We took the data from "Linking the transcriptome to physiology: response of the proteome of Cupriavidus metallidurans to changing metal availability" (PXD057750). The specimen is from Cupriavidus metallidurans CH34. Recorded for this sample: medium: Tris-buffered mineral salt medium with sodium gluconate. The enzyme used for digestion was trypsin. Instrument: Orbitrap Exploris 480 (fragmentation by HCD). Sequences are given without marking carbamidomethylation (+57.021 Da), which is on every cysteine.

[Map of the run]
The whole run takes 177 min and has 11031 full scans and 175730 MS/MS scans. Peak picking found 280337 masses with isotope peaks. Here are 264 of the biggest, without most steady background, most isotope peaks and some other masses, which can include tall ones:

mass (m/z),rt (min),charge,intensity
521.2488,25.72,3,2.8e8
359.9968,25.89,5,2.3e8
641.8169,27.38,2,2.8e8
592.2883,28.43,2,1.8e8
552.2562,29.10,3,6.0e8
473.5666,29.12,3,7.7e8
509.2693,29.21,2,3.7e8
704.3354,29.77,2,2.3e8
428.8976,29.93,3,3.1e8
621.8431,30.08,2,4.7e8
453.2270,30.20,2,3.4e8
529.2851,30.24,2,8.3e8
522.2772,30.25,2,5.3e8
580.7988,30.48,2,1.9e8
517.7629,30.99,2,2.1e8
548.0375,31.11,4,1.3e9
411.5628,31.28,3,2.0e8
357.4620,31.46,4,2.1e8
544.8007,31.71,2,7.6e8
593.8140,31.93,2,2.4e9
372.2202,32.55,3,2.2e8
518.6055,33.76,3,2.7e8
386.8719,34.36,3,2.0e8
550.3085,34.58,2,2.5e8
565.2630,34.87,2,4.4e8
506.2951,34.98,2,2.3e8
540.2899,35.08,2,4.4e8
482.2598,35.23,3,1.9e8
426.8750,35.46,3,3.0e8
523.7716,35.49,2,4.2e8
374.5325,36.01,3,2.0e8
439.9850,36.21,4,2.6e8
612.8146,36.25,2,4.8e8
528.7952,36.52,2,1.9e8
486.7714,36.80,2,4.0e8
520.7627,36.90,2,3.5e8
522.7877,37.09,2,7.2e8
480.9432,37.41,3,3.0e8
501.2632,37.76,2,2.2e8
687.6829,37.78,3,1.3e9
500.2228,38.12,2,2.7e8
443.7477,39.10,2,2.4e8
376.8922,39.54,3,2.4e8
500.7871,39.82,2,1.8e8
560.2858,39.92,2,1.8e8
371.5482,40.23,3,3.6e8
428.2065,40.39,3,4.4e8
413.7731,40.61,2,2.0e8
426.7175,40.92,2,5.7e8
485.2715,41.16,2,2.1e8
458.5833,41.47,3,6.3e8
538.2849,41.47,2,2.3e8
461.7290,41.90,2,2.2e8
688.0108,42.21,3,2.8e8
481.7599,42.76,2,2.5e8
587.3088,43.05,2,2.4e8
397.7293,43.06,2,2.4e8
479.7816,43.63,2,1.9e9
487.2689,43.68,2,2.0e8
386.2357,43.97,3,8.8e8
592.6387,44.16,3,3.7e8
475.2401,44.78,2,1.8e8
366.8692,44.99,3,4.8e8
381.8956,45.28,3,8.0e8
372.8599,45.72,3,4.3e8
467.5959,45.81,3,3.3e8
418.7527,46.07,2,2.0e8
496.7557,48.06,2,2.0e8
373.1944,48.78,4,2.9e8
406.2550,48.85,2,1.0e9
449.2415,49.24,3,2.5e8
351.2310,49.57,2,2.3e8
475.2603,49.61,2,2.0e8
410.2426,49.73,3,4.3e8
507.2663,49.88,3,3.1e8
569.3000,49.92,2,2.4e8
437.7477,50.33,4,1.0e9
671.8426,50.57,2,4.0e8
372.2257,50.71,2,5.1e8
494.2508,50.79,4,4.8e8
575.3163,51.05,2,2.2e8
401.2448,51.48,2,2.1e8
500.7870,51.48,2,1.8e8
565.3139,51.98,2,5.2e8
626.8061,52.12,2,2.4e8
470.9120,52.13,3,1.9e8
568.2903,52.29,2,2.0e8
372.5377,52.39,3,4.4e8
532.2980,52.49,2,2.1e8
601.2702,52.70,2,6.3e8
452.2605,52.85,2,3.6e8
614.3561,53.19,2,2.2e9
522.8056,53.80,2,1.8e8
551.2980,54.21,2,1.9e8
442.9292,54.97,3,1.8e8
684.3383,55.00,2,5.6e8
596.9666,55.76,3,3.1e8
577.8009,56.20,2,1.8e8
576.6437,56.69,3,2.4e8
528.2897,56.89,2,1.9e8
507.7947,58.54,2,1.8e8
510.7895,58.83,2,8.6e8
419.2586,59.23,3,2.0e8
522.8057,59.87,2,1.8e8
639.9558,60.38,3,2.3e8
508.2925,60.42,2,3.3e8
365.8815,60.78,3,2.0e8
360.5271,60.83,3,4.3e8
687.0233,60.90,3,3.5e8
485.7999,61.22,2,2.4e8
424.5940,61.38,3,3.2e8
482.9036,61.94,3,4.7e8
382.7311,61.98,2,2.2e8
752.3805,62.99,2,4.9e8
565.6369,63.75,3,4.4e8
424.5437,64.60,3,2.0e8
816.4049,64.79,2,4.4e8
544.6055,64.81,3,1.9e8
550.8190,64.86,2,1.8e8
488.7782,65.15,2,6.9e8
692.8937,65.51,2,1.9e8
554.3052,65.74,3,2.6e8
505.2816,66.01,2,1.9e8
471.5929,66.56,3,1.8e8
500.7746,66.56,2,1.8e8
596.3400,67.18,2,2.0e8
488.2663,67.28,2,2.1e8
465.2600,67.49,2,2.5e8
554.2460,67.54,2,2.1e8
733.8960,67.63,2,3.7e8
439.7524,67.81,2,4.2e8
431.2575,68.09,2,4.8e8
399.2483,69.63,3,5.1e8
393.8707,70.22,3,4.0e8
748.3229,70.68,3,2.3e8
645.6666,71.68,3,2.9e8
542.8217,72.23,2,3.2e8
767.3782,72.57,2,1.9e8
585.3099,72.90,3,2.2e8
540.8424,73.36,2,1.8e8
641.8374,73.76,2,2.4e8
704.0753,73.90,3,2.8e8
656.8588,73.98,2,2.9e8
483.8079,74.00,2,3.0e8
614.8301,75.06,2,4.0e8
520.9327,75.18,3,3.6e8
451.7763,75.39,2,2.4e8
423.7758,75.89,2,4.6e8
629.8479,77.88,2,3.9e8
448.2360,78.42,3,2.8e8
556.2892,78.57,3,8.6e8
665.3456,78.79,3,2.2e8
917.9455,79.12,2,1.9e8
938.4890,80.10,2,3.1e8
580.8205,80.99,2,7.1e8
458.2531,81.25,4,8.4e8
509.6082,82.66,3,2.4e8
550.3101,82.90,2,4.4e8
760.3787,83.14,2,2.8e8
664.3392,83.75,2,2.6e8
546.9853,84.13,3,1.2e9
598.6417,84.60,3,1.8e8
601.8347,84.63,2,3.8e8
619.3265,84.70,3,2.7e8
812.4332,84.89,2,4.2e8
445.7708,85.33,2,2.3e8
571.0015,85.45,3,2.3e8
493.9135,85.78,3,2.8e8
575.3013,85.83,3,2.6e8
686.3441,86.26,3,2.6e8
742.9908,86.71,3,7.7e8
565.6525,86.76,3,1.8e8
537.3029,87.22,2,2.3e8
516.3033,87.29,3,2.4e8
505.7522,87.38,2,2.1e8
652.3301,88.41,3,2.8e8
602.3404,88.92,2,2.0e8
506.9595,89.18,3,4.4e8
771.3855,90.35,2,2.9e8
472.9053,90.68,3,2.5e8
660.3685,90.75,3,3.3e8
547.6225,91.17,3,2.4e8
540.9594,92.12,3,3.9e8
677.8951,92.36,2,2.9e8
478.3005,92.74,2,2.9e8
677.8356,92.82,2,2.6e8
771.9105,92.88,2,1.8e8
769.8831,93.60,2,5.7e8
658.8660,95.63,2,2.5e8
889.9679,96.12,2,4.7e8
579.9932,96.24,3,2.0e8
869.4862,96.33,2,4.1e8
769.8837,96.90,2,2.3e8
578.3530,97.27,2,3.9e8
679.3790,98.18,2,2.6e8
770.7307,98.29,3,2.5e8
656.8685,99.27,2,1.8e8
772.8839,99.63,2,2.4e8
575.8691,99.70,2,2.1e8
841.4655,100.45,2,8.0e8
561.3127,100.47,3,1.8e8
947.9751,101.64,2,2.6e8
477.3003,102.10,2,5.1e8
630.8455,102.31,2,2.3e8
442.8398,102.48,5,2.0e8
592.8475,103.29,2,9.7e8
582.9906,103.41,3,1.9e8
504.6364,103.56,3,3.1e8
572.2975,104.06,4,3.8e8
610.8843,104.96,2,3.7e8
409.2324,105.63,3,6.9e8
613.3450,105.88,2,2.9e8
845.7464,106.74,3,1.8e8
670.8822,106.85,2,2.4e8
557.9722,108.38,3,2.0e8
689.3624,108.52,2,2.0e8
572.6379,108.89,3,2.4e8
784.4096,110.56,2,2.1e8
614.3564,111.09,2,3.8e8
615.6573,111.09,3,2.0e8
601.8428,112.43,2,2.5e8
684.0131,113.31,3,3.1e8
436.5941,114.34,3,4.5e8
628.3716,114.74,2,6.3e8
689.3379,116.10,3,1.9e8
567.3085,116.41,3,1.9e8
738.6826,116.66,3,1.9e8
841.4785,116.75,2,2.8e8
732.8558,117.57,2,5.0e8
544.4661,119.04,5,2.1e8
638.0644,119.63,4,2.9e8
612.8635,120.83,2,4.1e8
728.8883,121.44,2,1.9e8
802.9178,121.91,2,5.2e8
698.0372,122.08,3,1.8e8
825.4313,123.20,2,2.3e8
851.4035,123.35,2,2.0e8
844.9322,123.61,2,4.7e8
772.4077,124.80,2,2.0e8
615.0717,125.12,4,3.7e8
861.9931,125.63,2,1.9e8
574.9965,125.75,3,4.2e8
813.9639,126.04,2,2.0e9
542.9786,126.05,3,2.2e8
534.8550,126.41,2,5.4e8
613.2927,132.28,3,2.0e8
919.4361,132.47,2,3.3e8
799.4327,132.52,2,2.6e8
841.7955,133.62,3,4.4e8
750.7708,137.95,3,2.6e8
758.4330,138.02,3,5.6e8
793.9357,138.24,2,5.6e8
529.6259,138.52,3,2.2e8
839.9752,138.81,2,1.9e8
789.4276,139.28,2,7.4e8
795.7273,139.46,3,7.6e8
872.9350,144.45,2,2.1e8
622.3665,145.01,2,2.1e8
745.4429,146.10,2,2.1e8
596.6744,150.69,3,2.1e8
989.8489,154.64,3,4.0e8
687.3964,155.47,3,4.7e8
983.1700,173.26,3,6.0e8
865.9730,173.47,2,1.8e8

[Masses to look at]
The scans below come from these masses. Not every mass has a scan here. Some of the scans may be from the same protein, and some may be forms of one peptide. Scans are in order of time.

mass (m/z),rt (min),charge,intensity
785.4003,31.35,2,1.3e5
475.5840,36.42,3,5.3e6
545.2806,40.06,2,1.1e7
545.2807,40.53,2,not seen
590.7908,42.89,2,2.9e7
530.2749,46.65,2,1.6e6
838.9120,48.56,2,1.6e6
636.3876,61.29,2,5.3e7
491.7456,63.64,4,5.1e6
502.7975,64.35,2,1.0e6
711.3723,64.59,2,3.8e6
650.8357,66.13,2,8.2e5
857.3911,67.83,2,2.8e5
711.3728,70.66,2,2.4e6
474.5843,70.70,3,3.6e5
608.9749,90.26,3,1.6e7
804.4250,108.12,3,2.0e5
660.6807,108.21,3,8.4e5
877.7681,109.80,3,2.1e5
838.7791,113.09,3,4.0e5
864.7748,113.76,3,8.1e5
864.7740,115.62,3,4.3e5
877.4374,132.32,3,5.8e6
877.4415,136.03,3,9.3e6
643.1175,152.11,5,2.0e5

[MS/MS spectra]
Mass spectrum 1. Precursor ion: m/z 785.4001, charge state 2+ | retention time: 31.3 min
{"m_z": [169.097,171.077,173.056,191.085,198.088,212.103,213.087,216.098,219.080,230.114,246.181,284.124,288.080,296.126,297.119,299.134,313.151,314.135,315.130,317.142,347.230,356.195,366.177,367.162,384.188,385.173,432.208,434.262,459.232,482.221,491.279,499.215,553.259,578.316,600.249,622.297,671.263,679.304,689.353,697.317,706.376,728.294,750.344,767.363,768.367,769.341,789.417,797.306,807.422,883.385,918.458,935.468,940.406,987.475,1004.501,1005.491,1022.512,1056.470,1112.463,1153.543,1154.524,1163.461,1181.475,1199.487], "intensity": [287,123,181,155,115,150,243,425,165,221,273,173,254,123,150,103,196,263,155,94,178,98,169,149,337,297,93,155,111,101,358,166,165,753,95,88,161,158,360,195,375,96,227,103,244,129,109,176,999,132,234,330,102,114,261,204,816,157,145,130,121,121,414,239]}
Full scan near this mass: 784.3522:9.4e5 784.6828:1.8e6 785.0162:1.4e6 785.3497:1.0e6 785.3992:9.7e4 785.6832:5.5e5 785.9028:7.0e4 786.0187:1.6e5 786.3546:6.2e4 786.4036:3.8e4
Best match: no confident match

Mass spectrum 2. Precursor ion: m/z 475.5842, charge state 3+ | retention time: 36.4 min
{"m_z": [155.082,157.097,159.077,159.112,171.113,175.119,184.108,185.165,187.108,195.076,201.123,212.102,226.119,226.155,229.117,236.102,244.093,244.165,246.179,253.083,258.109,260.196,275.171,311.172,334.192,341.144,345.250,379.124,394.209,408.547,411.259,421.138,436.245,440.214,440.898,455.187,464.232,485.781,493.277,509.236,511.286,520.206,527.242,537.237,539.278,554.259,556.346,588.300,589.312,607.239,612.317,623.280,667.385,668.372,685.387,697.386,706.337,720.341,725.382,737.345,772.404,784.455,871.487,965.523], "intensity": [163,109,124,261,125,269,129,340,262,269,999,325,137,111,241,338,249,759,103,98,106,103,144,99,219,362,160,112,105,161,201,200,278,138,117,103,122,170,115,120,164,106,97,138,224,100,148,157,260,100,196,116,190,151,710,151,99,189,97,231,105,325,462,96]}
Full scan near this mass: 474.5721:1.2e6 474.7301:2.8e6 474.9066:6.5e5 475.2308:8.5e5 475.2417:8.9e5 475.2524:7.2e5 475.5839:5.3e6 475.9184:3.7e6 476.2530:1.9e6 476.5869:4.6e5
Best match: unassigned

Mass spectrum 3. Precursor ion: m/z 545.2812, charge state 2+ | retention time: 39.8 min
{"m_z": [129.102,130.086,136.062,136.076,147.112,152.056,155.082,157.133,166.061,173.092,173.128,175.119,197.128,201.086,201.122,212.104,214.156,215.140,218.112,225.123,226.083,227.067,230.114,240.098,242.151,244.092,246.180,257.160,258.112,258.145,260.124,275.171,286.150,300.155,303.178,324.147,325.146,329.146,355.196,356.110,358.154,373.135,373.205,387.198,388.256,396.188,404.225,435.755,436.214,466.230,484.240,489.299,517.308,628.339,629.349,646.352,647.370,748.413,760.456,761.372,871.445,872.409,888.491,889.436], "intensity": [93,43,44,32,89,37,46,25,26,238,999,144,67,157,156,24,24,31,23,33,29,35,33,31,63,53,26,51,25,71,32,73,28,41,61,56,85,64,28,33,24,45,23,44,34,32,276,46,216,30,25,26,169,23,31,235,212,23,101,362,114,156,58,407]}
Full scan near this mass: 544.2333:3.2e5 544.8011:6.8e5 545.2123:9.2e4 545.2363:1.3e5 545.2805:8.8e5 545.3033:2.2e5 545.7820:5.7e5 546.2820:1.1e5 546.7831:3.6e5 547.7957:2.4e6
Best match: SIQDEITQR, 99%
Ion assignments: 173.13: a2, 175.12: y1, 197.13: IT-H2O internal, 201.12: b2, 212.10: TQ-H2O internal, 214.16: IQ-CO internal, 215.14: IT internal, 230.11: TQ internal, 242.15: IQ internal, 244.09: QD internal, 286.15: y2-NH3, 303.18: y2, 373.14: QDE internal, 387.20: y3-NH3, 404.23: y3, 436.21: y7-H2O²⁺, 517.31: y4, 628.34: y5-H2O, 646.35: y5, 761.37: y6, 872.41: y7-NH3, 889.44: y7

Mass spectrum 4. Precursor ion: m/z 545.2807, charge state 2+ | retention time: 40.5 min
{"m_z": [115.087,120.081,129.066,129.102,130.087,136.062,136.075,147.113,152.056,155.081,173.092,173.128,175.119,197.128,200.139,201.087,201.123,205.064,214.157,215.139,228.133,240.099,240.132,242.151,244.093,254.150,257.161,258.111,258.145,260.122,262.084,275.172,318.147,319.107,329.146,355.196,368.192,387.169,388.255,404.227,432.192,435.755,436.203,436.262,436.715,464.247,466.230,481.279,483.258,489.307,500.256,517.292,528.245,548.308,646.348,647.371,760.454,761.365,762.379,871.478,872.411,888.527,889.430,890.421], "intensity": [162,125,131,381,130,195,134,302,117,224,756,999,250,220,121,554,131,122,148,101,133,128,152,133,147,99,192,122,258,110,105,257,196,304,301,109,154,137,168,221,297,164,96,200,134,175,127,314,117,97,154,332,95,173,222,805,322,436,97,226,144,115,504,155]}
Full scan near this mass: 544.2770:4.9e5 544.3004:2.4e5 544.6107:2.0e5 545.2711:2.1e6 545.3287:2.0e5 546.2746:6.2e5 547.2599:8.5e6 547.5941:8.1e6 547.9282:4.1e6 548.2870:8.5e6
The same precursor as scan 3. Shared peaks include that scan's b2, y1, y3, y5, y6 and y7.
Best match: SIQDEITQR, 98%
Ion assignments: 173.13: a2, 175.12: y1, 201.12: b2, 404.23: y3, 436.72: y7-NH3²⁺, 646.35: y5, 761.37: y6, 872.41: y7-NH3, 889.43: y7

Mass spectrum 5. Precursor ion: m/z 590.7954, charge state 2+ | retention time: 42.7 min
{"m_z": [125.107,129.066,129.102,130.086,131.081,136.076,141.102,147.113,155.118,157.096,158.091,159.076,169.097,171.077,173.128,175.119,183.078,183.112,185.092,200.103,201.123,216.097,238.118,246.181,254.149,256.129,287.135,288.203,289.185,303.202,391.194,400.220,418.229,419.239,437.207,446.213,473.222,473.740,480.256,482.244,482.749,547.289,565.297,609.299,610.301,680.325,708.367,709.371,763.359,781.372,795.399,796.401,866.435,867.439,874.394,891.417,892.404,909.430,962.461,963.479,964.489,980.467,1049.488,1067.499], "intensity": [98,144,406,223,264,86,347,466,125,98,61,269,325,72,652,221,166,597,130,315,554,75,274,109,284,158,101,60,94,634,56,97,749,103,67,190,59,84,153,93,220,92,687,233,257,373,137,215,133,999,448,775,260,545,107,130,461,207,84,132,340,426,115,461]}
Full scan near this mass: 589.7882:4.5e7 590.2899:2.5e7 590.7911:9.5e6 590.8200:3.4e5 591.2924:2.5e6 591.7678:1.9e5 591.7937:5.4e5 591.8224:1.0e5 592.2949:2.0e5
Best match: LSAQTDFN(+0.98)GVK, 99%
Ion assignments: 129.10: y1-H2O, 130.09: y1-NH3, 131.08: SA-CO internal, 147.11: y1, 157.10: GV internal, 159.08: SA internal, 173.13: a2, 183.11: b2-H2O, 200.10: AQ internal, 201.12: b2, 246.18: y2, 254.15: b3-H2O, 287.14: SAQ internal, 303.20: y3, 400.22: b4, 418.23: y4, 446.21: y8-H2O²⁺, 565.30: y5, 680.33: y6, 763.36: b7, 781.37: y7, 891.42: y8-H2O, 892.40: y8-NH3, 909.43: y8, 962.46: y9-H2O, 980.47: y9, 1049.49: y10-H2O, 1067.50: y10

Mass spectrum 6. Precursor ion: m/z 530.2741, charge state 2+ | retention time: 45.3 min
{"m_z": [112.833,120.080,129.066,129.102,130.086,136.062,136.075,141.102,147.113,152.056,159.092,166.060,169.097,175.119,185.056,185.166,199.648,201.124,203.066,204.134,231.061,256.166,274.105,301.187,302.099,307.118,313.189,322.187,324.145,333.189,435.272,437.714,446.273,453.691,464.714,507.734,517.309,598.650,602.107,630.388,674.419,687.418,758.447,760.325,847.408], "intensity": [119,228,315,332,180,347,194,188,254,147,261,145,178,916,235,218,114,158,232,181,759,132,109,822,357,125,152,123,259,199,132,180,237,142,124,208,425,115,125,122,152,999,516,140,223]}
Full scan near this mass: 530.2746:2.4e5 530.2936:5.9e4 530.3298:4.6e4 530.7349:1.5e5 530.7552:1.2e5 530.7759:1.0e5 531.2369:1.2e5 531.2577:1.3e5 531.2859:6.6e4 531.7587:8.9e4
Best match: DDAAGLAIASR, 99%
Ion assignments: 129.07: AG internal, 175.12: y1, 203.07: a2, 231.06: b2, 256.17: AIA internal, 274.11: a3, 302.10: b3, 313.19: AAGL internal, 333.19: y3, 446.27: y4, 517.31: y5, 630.39: y6, 687.42: y7, 758.45: y8

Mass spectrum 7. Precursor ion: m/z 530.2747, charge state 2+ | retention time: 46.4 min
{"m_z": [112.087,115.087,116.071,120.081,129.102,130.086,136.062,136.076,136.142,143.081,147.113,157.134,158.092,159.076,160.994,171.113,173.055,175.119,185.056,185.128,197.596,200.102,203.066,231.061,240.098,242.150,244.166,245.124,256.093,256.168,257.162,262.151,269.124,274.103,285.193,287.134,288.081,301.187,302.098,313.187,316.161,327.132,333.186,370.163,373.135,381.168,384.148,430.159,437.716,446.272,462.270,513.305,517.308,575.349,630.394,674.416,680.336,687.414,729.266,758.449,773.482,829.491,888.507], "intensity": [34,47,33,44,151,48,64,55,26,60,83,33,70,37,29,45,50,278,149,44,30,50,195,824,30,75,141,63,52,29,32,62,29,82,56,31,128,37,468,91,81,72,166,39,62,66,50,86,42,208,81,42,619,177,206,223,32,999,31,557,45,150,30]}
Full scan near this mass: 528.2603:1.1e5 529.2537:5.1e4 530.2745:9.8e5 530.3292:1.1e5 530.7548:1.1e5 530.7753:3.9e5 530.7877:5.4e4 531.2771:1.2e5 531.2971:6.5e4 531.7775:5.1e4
The same precursor as scan 6. Shared peaks include that scan's b3, y1, y3, y4, y5, y6, y7 and y8.
Best match: DDAAGLAIASR, 99%
Ion assignments: 112.09: immonium R-NH3, 115.09: AA-CO internal, 143.08: AA internal, 157.13: LA-CO internal, 158.09: y1-NH3, 159.08: AS internal, 171.11: GL internal, 175.12: y1, 185.13: LA internal, 200.10: AAG internal, 203.07: a2, 231.06: b2, 242.15: AGL internal, 245.12: y2-NH3, 256.17: AIA internal, 262.15: y2, 274.10: a3, 302.10: b3, 313.19: AAGL internal, 316.16: y3-NH3, 333.19: y3, 373.14: b4, 430.16: b5, 446.27: y4, 517.31: y5, 630.39: y6, 687.41: y7, 758.45: y8, 829.49: y9

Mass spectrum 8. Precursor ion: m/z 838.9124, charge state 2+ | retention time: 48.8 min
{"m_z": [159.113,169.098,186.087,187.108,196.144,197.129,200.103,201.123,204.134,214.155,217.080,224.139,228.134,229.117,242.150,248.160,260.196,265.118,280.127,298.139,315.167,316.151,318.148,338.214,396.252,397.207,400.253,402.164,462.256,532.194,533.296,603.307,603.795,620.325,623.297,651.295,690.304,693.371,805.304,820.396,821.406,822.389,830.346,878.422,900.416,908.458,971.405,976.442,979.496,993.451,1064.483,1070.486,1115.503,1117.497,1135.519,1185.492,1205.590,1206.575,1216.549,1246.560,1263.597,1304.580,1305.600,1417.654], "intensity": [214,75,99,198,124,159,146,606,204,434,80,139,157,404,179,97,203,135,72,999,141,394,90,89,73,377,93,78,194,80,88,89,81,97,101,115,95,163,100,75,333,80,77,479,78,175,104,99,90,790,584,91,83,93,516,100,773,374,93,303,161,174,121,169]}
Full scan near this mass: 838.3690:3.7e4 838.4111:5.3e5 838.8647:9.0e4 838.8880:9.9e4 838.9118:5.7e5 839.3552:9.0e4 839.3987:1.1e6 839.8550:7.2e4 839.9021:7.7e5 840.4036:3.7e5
Best match: DLSVQAANGSNSASDLK, 85%; or something else, 15%
Ion assignments: 201.12: a2, 229.12: b2, 260.20: y2, 298.14: b3-H2O, 315.17: SVQ internal, 316.15: b3, 397.21: b4-H2O, 462.26: y4, 533.30: y5, 603.31: y6-NH3, 620.33: y6, 623.30: y13-NH3²⁺, 821.41: y8, 878.42: y9, 1117.50: y12-NH3

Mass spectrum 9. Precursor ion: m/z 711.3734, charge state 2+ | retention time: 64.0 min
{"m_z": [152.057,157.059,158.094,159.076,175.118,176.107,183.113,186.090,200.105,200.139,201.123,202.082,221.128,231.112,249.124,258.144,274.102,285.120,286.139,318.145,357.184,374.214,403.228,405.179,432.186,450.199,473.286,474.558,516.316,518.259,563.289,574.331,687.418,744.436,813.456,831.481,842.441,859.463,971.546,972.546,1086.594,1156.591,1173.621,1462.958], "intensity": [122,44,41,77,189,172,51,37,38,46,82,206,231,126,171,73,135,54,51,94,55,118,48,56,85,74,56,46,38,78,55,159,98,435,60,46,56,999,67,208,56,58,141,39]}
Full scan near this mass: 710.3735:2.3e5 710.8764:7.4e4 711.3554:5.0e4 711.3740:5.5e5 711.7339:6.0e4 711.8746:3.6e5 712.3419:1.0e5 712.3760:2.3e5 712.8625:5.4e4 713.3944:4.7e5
Best match: FTSNIN(+0.98)GLTVAQR, 99%
Ion assignments: 158.09: y1-NH3, 175.12: y1, 183.11: TV-H2O internal, 200.11: AQ internal, 201.12: TV internal, 202.08: SN internal, 221.13: a2, 231.11: b2-H2O, 249.12: b2, 286.14: IN(+0.98)G internal, 318.15: b3-H2O, 357.18: y3-NH3, 374.21: y3, 432.19: b4-H2O, 450.20: b4, 473.29: y4, 563.29: b5, 574.33: y5, 687.42: y6, 744.44: y7, 842.44: y8-NH3, 859.46: y8, 972.55: y9, 1086.59: y10, 1156.59: y11-NH3, 1173.62: y11

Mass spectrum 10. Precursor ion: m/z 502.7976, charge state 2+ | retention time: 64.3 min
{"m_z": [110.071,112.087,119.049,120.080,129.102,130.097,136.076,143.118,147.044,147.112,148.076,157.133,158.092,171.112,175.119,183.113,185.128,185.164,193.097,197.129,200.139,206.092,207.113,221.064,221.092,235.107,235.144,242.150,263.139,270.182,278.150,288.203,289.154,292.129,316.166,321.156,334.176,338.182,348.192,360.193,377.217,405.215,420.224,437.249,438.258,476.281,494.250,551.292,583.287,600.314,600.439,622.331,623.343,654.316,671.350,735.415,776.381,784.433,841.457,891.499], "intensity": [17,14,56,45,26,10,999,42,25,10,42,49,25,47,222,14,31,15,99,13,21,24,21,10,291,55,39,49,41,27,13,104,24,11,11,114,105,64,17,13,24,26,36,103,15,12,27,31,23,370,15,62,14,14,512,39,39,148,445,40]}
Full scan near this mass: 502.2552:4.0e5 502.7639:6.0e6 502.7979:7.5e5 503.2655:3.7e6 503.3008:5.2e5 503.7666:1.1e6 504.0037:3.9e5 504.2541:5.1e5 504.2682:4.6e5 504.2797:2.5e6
Best match: IGVIAGYGVR, 65%; or LQLVGVGYR, 10%; or something else, 25%
Ion assignments for the first candidate: 112.09: immonium R-NH3, 136.08: immonium Y, 143.12: a2, 158.09: y1-NH3, 171.11: b2, 175.12: y1, 242.15: IAG internal, 270.18: b3, 292.13: AGY internal, 551.29: y5, 622.33: y6, 735.42: y7, 891.50: y9
Probable second peptide in the scan: YGLAYVYR, 2+, precursor 502.76. Ions: 221.09: b2, 334.18: b3, 338.18: y2, 405.22: b4, 437.25: y3, 600.31: y4, 671.35: y5, 784.43: y6, 841.46: y7

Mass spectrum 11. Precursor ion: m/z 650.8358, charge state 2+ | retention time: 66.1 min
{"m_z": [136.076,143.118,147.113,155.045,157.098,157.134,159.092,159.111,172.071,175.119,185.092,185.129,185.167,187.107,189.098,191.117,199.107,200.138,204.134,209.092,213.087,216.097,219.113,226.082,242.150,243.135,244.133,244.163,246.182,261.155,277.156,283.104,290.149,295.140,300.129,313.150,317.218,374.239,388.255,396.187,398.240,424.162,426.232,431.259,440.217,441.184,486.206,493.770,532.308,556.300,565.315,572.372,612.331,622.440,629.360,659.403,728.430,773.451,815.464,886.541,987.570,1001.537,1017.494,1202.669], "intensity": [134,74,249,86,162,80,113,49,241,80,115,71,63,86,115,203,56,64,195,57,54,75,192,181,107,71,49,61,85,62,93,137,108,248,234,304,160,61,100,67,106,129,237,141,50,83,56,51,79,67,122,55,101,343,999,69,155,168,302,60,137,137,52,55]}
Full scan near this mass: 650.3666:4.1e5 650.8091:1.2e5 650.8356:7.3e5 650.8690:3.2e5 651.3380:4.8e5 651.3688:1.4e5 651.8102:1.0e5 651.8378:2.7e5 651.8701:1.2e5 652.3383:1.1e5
Best match: GNQWSVPTNIGK, 99%
Ion assignments: 147.11: y1, 155.05: b2-NH3, 159.09: immonium W, 172.07: b2, 187.11: y2-NH3, 199.11: PT internal, 204.13: y2, 216.10: TN internal, 283.10: b3-NH3, 295.14: PTN-H2O internal, 300.13: b3, 313.15: PTN internal, 317.22: y3, 426.23: PTNI internal, 431.26: y4, 486.21: b4, 532.31: y5, 556.30: y10-H2O²⁺, 612.33: y6-NH3, 629.36: y6, 728.43: y7, 815.46: y8, 1001.54: y9

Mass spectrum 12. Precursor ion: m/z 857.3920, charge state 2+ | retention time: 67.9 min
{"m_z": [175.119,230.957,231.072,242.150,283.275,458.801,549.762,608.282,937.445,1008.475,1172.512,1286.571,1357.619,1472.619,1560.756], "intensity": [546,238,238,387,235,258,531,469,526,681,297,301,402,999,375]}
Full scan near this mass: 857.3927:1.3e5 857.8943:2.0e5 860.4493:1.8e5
Best match: IQDADYATEVSNMTR, 99%
Ion assignments: 175.12: y1, 242.15: b2, 608.28: y5, 937.45: y8, 1008.48: y9, 1286.57: y11, 1357.62: y12, 1472.62: y13

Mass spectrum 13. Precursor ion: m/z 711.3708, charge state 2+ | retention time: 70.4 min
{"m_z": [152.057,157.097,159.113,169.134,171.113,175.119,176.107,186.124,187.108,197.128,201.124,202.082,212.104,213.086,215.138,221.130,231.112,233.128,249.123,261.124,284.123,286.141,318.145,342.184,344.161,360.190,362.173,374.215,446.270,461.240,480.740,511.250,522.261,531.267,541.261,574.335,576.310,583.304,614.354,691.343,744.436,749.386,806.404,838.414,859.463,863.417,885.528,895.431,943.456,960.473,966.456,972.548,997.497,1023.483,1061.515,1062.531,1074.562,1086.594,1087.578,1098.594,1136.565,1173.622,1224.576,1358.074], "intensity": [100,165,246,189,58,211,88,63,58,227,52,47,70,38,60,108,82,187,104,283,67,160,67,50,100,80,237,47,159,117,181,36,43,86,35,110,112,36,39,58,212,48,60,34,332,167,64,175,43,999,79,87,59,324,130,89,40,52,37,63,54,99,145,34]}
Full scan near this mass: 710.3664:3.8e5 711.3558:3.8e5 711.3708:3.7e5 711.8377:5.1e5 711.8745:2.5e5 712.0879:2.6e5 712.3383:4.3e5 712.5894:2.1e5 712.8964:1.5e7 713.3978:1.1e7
Same precursor as scan 9, but 6 min later. The peaks in common include scan 9's y1, y3, y5, y7, y8, y9, y10 and y11.
Best match: FTSNIN(+0.98)GLTVAQR, 99%
Ion assignments: 175.12: y1, 221.13: a2, 231.11: b2-H2O, 249.12: b2, 318.15: b3-H2O, 374.22: y3, 574.34: y5, 744.44: y7, 859.46: y8, 972.55: y9, 1086.59: y10, 1173.62: y11

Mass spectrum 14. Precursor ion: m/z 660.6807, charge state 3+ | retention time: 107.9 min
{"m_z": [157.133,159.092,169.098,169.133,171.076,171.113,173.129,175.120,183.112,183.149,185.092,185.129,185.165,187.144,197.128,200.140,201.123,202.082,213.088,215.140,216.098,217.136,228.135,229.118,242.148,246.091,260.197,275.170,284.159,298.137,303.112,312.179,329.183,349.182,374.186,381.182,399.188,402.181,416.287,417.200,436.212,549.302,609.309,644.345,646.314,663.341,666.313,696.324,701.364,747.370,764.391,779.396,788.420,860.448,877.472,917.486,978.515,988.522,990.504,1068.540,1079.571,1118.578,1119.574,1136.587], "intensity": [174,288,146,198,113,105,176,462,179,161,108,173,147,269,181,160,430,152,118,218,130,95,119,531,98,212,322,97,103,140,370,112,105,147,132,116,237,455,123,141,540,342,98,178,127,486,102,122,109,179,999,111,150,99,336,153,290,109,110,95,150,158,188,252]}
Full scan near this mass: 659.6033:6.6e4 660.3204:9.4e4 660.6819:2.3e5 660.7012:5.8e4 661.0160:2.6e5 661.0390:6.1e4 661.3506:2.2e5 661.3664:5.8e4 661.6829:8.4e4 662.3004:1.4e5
Best match: LDSTISNLGTTITNLSSSR, 99%
Ion assignments: 171.11: LG internal, 175.12: y1, 187.14: TI-CO internal, 197.13: TI-H2O internal, 200.14: NL-CO internal, 201.12: a2, 202.08: SN internal, 215.14: TI internal, 216.10: TN internal, 228.14: NL internal, 229.12: b2, 298.14: b3-H2O, 329.18: ITN internal, 349.18: y3, 374.19: y7-NH3²⁺, 399.19: b4-H2O, 417.20: b4, 436.21: y4, 549.30: y5, 646.31: y6-NH3, 663.34: y6, 747.37: y7-NH3, 764.39: y7, 860.45: y8-NH3, 877.47: y8, 978.52: y9, 1079.57: y10, 1118.58: y11-H2O, 1119.57: y11-NH3, 1136.59: y11

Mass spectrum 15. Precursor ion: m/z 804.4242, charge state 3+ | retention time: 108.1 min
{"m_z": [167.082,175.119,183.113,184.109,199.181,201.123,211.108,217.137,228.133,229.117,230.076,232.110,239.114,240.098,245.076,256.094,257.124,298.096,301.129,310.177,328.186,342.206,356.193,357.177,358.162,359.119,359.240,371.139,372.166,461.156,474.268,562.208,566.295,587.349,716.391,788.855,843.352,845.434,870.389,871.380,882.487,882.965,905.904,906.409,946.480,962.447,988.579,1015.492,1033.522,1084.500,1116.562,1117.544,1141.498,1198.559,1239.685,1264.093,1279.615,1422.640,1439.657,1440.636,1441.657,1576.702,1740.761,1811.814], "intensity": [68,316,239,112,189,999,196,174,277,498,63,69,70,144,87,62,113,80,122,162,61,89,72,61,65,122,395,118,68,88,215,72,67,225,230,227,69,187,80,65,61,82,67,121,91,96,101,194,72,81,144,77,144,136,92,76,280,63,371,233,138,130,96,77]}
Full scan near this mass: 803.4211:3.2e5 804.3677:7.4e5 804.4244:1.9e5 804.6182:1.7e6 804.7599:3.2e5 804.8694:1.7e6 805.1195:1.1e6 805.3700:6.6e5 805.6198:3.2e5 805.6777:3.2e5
Best match: LLDEIGM(+15.99)LDGVNHTQTSIVLAR, 45%; or something else, 55%
Ion assignments: 175.12: y1, 199.18: a2, 342.21: b3, 359.24: y3, 988.58: y9, 1239.69: y11

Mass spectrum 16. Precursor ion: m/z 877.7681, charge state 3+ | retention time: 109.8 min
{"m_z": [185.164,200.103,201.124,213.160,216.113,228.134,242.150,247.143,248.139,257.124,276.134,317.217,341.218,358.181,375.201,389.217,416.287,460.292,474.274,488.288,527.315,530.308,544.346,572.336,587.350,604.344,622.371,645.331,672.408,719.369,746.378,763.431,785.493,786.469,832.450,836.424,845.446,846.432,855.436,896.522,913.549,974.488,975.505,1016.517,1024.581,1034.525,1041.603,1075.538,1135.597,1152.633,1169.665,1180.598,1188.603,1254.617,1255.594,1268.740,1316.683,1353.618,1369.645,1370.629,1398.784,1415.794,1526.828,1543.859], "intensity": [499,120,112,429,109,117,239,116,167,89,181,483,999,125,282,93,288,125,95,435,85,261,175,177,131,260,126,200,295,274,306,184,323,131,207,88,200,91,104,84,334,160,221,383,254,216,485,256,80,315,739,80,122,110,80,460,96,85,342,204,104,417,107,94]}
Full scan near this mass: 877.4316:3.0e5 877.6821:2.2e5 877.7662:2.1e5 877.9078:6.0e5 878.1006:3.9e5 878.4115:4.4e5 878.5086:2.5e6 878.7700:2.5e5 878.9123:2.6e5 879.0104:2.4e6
Best match: NANDGISLAQTTEGALTEVTN(+0.98)NLQR, 80%; or NANDGISLAQTTEGALTEVTNN(+0.98)LQR, 5%
Ion assignments for the first candidate: 530.31: y4, 645.33: y5, 746.38: y6, 845.45: y7, 974.49: y8, 1075.54: y9, 1316.68: y12

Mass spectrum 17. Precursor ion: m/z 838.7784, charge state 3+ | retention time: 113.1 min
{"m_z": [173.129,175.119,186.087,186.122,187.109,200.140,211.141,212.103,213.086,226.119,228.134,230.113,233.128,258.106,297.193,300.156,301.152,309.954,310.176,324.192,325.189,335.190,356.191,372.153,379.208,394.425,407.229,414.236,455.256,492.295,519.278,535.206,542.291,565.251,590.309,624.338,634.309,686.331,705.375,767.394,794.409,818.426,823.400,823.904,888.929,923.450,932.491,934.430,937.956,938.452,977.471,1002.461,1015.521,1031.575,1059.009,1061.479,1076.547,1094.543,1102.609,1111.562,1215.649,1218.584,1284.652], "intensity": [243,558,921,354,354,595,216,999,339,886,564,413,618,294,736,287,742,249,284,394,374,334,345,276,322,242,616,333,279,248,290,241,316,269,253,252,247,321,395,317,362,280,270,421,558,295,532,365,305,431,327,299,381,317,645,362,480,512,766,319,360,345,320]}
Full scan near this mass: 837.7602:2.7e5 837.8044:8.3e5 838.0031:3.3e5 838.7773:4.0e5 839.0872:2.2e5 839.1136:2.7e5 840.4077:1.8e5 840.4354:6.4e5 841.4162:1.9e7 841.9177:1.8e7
Best match: SVNIQVGAQDGQTIAVNLQEISTK via the M+1 peak, 90%
Ion assignments: 187.11: b2, 301.15: b3, 335.19: y3, 414.24: b4, 542.29: b5, 624.34: b6-NH3, 705.38: y6, 932.49: y8, 1031.58: y9, 1102.61: y10

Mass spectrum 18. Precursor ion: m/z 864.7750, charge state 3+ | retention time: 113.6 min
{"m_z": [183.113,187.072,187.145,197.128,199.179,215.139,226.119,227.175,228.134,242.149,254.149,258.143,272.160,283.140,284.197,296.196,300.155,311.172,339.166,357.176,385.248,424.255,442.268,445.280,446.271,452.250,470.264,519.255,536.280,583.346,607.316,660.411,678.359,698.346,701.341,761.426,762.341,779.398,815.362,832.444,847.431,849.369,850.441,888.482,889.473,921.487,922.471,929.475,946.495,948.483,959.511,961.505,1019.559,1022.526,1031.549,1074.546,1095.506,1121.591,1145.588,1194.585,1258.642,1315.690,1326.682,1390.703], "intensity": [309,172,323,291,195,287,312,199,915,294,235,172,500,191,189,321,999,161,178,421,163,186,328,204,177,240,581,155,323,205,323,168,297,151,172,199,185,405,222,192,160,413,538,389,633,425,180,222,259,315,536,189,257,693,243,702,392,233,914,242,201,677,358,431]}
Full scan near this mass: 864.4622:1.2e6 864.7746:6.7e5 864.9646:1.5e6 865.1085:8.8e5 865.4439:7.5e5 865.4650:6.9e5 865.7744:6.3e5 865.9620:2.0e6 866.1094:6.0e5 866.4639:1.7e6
Best match: TLGLNSFNVN(+0.98)GPQGAVTAATAANFQK, 80%; or TLGLNSFNVNGPQ(+0.98)GAVTAATAANFQK, 5%; or something else, 15%
Ion assignments for the first candidate: 187.15: a2, 197.13: b2-H2O, 215.14: b2, 228.13: GAV internal, 254.15: b3-H2O, 258.14: y2-NH3, 272.16: b3, 283.14: GPQ internal, 284.20: LGL internal, 385.25: b4, 519.26: y4-NH3, 536.28: y4, 607.32: y5, 678.36: y6, 779.40: y7, 832.44: y8-H2O, 847.43: b8, 850.44: y8, 921.49: y9, 929.48: b9-NH3, 946.50: b9, 1022.53: y10, 1121.59: y11

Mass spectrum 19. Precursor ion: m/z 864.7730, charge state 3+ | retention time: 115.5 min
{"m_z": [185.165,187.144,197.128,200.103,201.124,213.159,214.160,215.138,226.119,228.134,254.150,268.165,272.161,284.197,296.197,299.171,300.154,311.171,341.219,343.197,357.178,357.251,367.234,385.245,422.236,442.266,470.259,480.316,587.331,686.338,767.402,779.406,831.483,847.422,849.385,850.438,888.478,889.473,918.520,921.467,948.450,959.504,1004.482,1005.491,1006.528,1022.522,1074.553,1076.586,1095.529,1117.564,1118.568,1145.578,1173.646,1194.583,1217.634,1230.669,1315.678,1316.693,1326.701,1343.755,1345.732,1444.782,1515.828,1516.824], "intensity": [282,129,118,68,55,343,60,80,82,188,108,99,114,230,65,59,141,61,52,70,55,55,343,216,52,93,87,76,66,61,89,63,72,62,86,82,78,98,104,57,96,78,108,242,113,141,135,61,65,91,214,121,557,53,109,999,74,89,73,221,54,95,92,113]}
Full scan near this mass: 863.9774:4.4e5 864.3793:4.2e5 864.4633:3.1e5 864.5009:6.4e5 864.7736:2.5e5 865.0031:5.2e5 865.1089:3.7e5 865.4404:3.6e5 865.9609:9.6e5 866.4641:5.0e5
Best match: TLGLNSFNVN(+0.98)GPQGAVTAATAANFQK, 60%; or TLGLNSFNVNGPQ(+0.98)GAVTAATAANFQK, 25%; or something else, 15%
Ion assignments for the first candidate: 187.14: a2, 197.13: b2-H2O, 215.14: b2, 228.13: GAV internal, 254.15: b3-H2O, 272.16: b3, 284.20: LGL internal, 343.20: AVTA internal, 357.25: a4, 367.23: b4-H2O, 385.25: b4, 422.24: y3, 779.41: y7, 847.42: b8, 850.44: y8, 921.47: y9, 1005.49: y10-NH3, 1022.52: y10, 1095.53: y22-H2O²⁺, 1118.57: b11

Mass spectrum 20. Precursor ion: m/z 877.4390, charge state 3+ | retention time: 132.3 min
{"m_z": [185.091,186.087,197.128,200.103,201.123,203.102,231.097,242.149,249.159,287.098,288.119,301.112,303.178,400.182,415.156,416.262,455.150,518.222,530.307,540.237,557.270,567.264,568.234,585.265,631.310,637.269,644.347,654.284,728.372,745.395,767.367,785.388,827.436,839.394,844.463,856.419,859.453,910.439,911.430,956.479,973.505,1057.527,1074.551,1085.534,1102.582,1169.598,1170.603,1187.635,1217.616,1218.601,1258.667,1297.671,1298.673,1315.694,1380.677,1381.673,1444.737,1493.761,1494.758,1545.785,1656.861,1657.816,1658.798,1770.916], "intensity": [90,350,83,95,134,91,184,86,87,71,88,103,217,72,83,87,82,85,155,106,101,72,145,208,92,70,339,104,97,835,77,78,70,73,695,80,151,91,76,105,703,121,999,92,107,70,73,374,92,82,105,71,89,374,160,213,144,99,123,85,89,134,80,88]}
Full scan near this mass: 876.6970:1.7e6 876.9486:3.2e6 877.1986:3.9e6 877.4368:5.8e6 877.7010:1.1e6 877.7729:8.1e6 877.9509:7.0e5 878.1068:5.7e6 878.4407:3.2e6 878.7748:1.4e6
Best match: NANDGISLAQTTEGALTEVTNNLQR, 99%
Ion assignments: 185.09: TT-H2O internal, 186.09: b2, 200.10: AQ internal, 201.12: IS internal, 203.10: TT internal, 231.10: TE internal, 242.15: LQ internal, 287.10: NDG internal, 288.12: TEG internal, 301.11: AND internal, 303.18: y2, 400.18: NDGI internal, 415.16: b4, 416.26: y3, 455.15: b5-NH3, 530.31: y4, 557.27: a6, 568.23: b6-NH3, 585.27: b6, 644.35: y5, 654.28: b7-H2O, 728.37: y6-NH3, 745.40: y6, 767.37: b8-H2O, 785.39: b8, 827.44: y7-NH3, 839.39: b9-NH3, 844.46: y7, 856.42: b9, 956.48: y8-NH3, 973.51: y8, 1057.53: y9-NH3, 1074.55: y9, 1085.53: b11, 1170.60: y10-NH3, 1187.64: y10, 1258.67: y11, 1297.67: y12-H2O, 1298.67: y12-NH3, 1315.69: y12, 1444.74: y13, 1545.79: y14, 1657.82: b17
Probable second peptide in the scan: YTKPYEQLLQADGQVLYIYDKDLNQVTER, 4+, precursor 876.70. Ions: 1102.58: y9, 1217.62: y10, 1380.68: y11, 1493.76: y12

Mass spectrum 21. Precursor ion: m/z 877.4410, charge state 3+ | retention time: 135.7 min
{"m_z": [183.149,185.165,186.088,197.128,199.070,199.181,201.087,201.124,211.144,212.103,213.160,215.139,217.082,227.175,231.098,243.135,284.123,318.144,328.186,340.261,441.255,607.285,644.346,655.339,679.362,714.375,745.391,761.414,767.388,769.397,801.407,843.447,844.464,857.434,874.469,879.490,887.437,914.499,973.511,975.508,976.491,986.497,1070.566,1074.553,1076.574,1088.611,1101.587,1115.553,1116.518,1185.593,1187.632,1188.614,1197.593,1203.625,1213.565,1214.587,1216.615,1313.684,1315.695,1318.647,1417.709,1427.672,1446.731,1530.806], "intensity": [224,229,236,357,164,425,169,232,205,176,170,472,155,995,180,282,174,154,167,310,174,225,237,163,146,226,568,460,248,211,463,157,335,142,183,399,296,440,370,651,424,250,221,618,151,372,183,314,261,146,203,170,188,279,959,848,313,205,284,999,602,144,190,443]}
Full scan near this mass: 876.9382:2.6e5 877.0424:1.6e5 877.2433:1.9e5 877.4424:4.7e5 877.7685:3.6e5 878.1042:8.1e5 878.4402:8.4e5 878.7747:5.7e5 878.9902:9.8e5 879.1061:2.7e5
The same precursor as scan 20, but 3 min later. The peaks in common include scan 20's b2, y5, y6, y7, y8, y9, y10 and y12.
Best match: NANDGISLAQTTEGALTEVTNNLQR, 90%
Ion assignments: 186.09: b2, 644.35: y5, 745.39: y6, 844.46: y7, 973.51: y8, 1074.55: y9, 1187.63: y10, 1214.59: y23-NH3²⁺, 1315.70: y12

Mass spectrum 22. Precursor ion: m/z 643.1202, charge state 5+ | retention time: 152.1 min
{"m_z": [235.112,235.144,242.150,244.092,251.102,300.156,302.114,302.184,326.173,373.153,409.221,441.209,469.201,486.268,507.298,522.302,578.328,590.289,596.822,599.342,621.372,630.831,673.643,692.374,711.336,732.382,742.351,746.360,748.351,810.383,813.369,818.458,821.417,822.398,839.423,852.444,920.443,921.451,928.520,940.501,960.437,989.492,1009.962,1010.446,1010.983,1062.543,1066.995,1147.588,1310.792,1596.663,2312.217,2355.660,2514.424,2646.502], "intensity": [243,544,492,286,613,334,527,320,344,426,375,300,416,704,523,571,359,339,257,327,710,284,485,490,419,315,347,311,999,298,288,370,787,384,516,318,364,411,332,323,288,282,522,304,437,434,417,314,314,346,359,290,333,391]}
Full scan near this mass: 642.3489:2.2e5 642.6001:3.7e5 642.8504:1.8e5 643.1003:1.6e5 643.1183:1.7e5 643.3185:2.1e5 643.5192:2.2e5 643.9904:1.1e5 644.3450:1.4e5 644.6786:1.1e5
Best match: unassigned

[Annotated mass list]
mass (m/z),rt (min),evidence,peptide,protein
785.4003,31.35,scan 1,unknown,-
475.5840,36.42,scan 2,unknown,-
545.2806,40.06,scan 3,SIQDEITQR,fliC2
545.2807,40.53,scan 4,SIQDEITQR,fliC2
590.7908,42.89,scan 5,LSAQTDFN(+0.98)GVK,fliC2
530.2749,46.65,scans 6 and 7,DDAAGLAIASR,fliC2
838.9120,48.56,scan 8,DLSVQAANGSNSASDLK,fliC2
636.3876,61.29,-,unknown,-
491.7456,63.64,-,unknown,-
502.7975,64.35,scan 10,IGVIAGYGVR (uncertain),"Transcriptional regulator, AsnC/Lrp-family (Q1LIE5), if the peptide is right"
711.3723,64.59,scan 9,FTSNIN(+0.98)GLTVAQR,fliC2
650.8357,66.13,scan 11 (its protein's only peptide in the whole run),GNQWSVPTNIGK,Uncharacterized protein (Q1LBZ8) (rests on one peptide)
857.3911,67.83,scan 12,IQDADYATEVSNMTR,fliC2
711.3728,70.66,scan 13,FTSNIN(+0.98)GLTVAQR,fliC2
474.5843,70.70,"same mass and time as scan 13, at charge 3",FTSNIN(+0.98)GLTVAQR,fliC2
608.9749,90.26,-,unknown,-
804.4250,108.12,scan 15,LLDEIGM(+15.99)LDGVNHTQTSIVLAR (only a guess),"Transcriptional regulator, AsnC/Lrp-family (Q1LIE5), if the peptide is right"
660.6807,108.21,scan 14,LDSTISNLGTTITNLSSSR,fliC2
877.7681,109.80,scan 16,NANDGISLAQTTEGALTEVTN(+0.98)NLQR (site uncertain),fliC2
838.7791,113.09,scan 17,SVNIQVGAQDGQTIAVNLQEISTK via the M+1 peak,fliC2
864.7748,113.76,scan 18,TLGLNSFNVN(+0.98)GPQGAVTAATAANFQK (uncertain),fliC2
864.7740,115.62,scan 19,TLGLNSFNVN(+0.98)GPQGAVTAATAANFQK (uncertain),fliC2
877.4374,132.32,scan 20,NANDGISLAQTTEGALTEVTNNLQR,fliC2
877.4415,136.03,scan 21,NANDGISLAQTTEGALTEVTNNLQR,fliC2
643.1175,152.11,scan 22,unknown,-

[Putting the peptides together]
- Scans 3, 4, 5, 6, 7, 8, 9, 12, 13, 14, 16, 17, 18, 19, 20 and 21: 10 peptides of Flagellin (fliC2, Q1LCL5). These scans cover residues 43-91, 94-119, 126-136, 144-193, 336-354 and 357-371 of its 398 residues.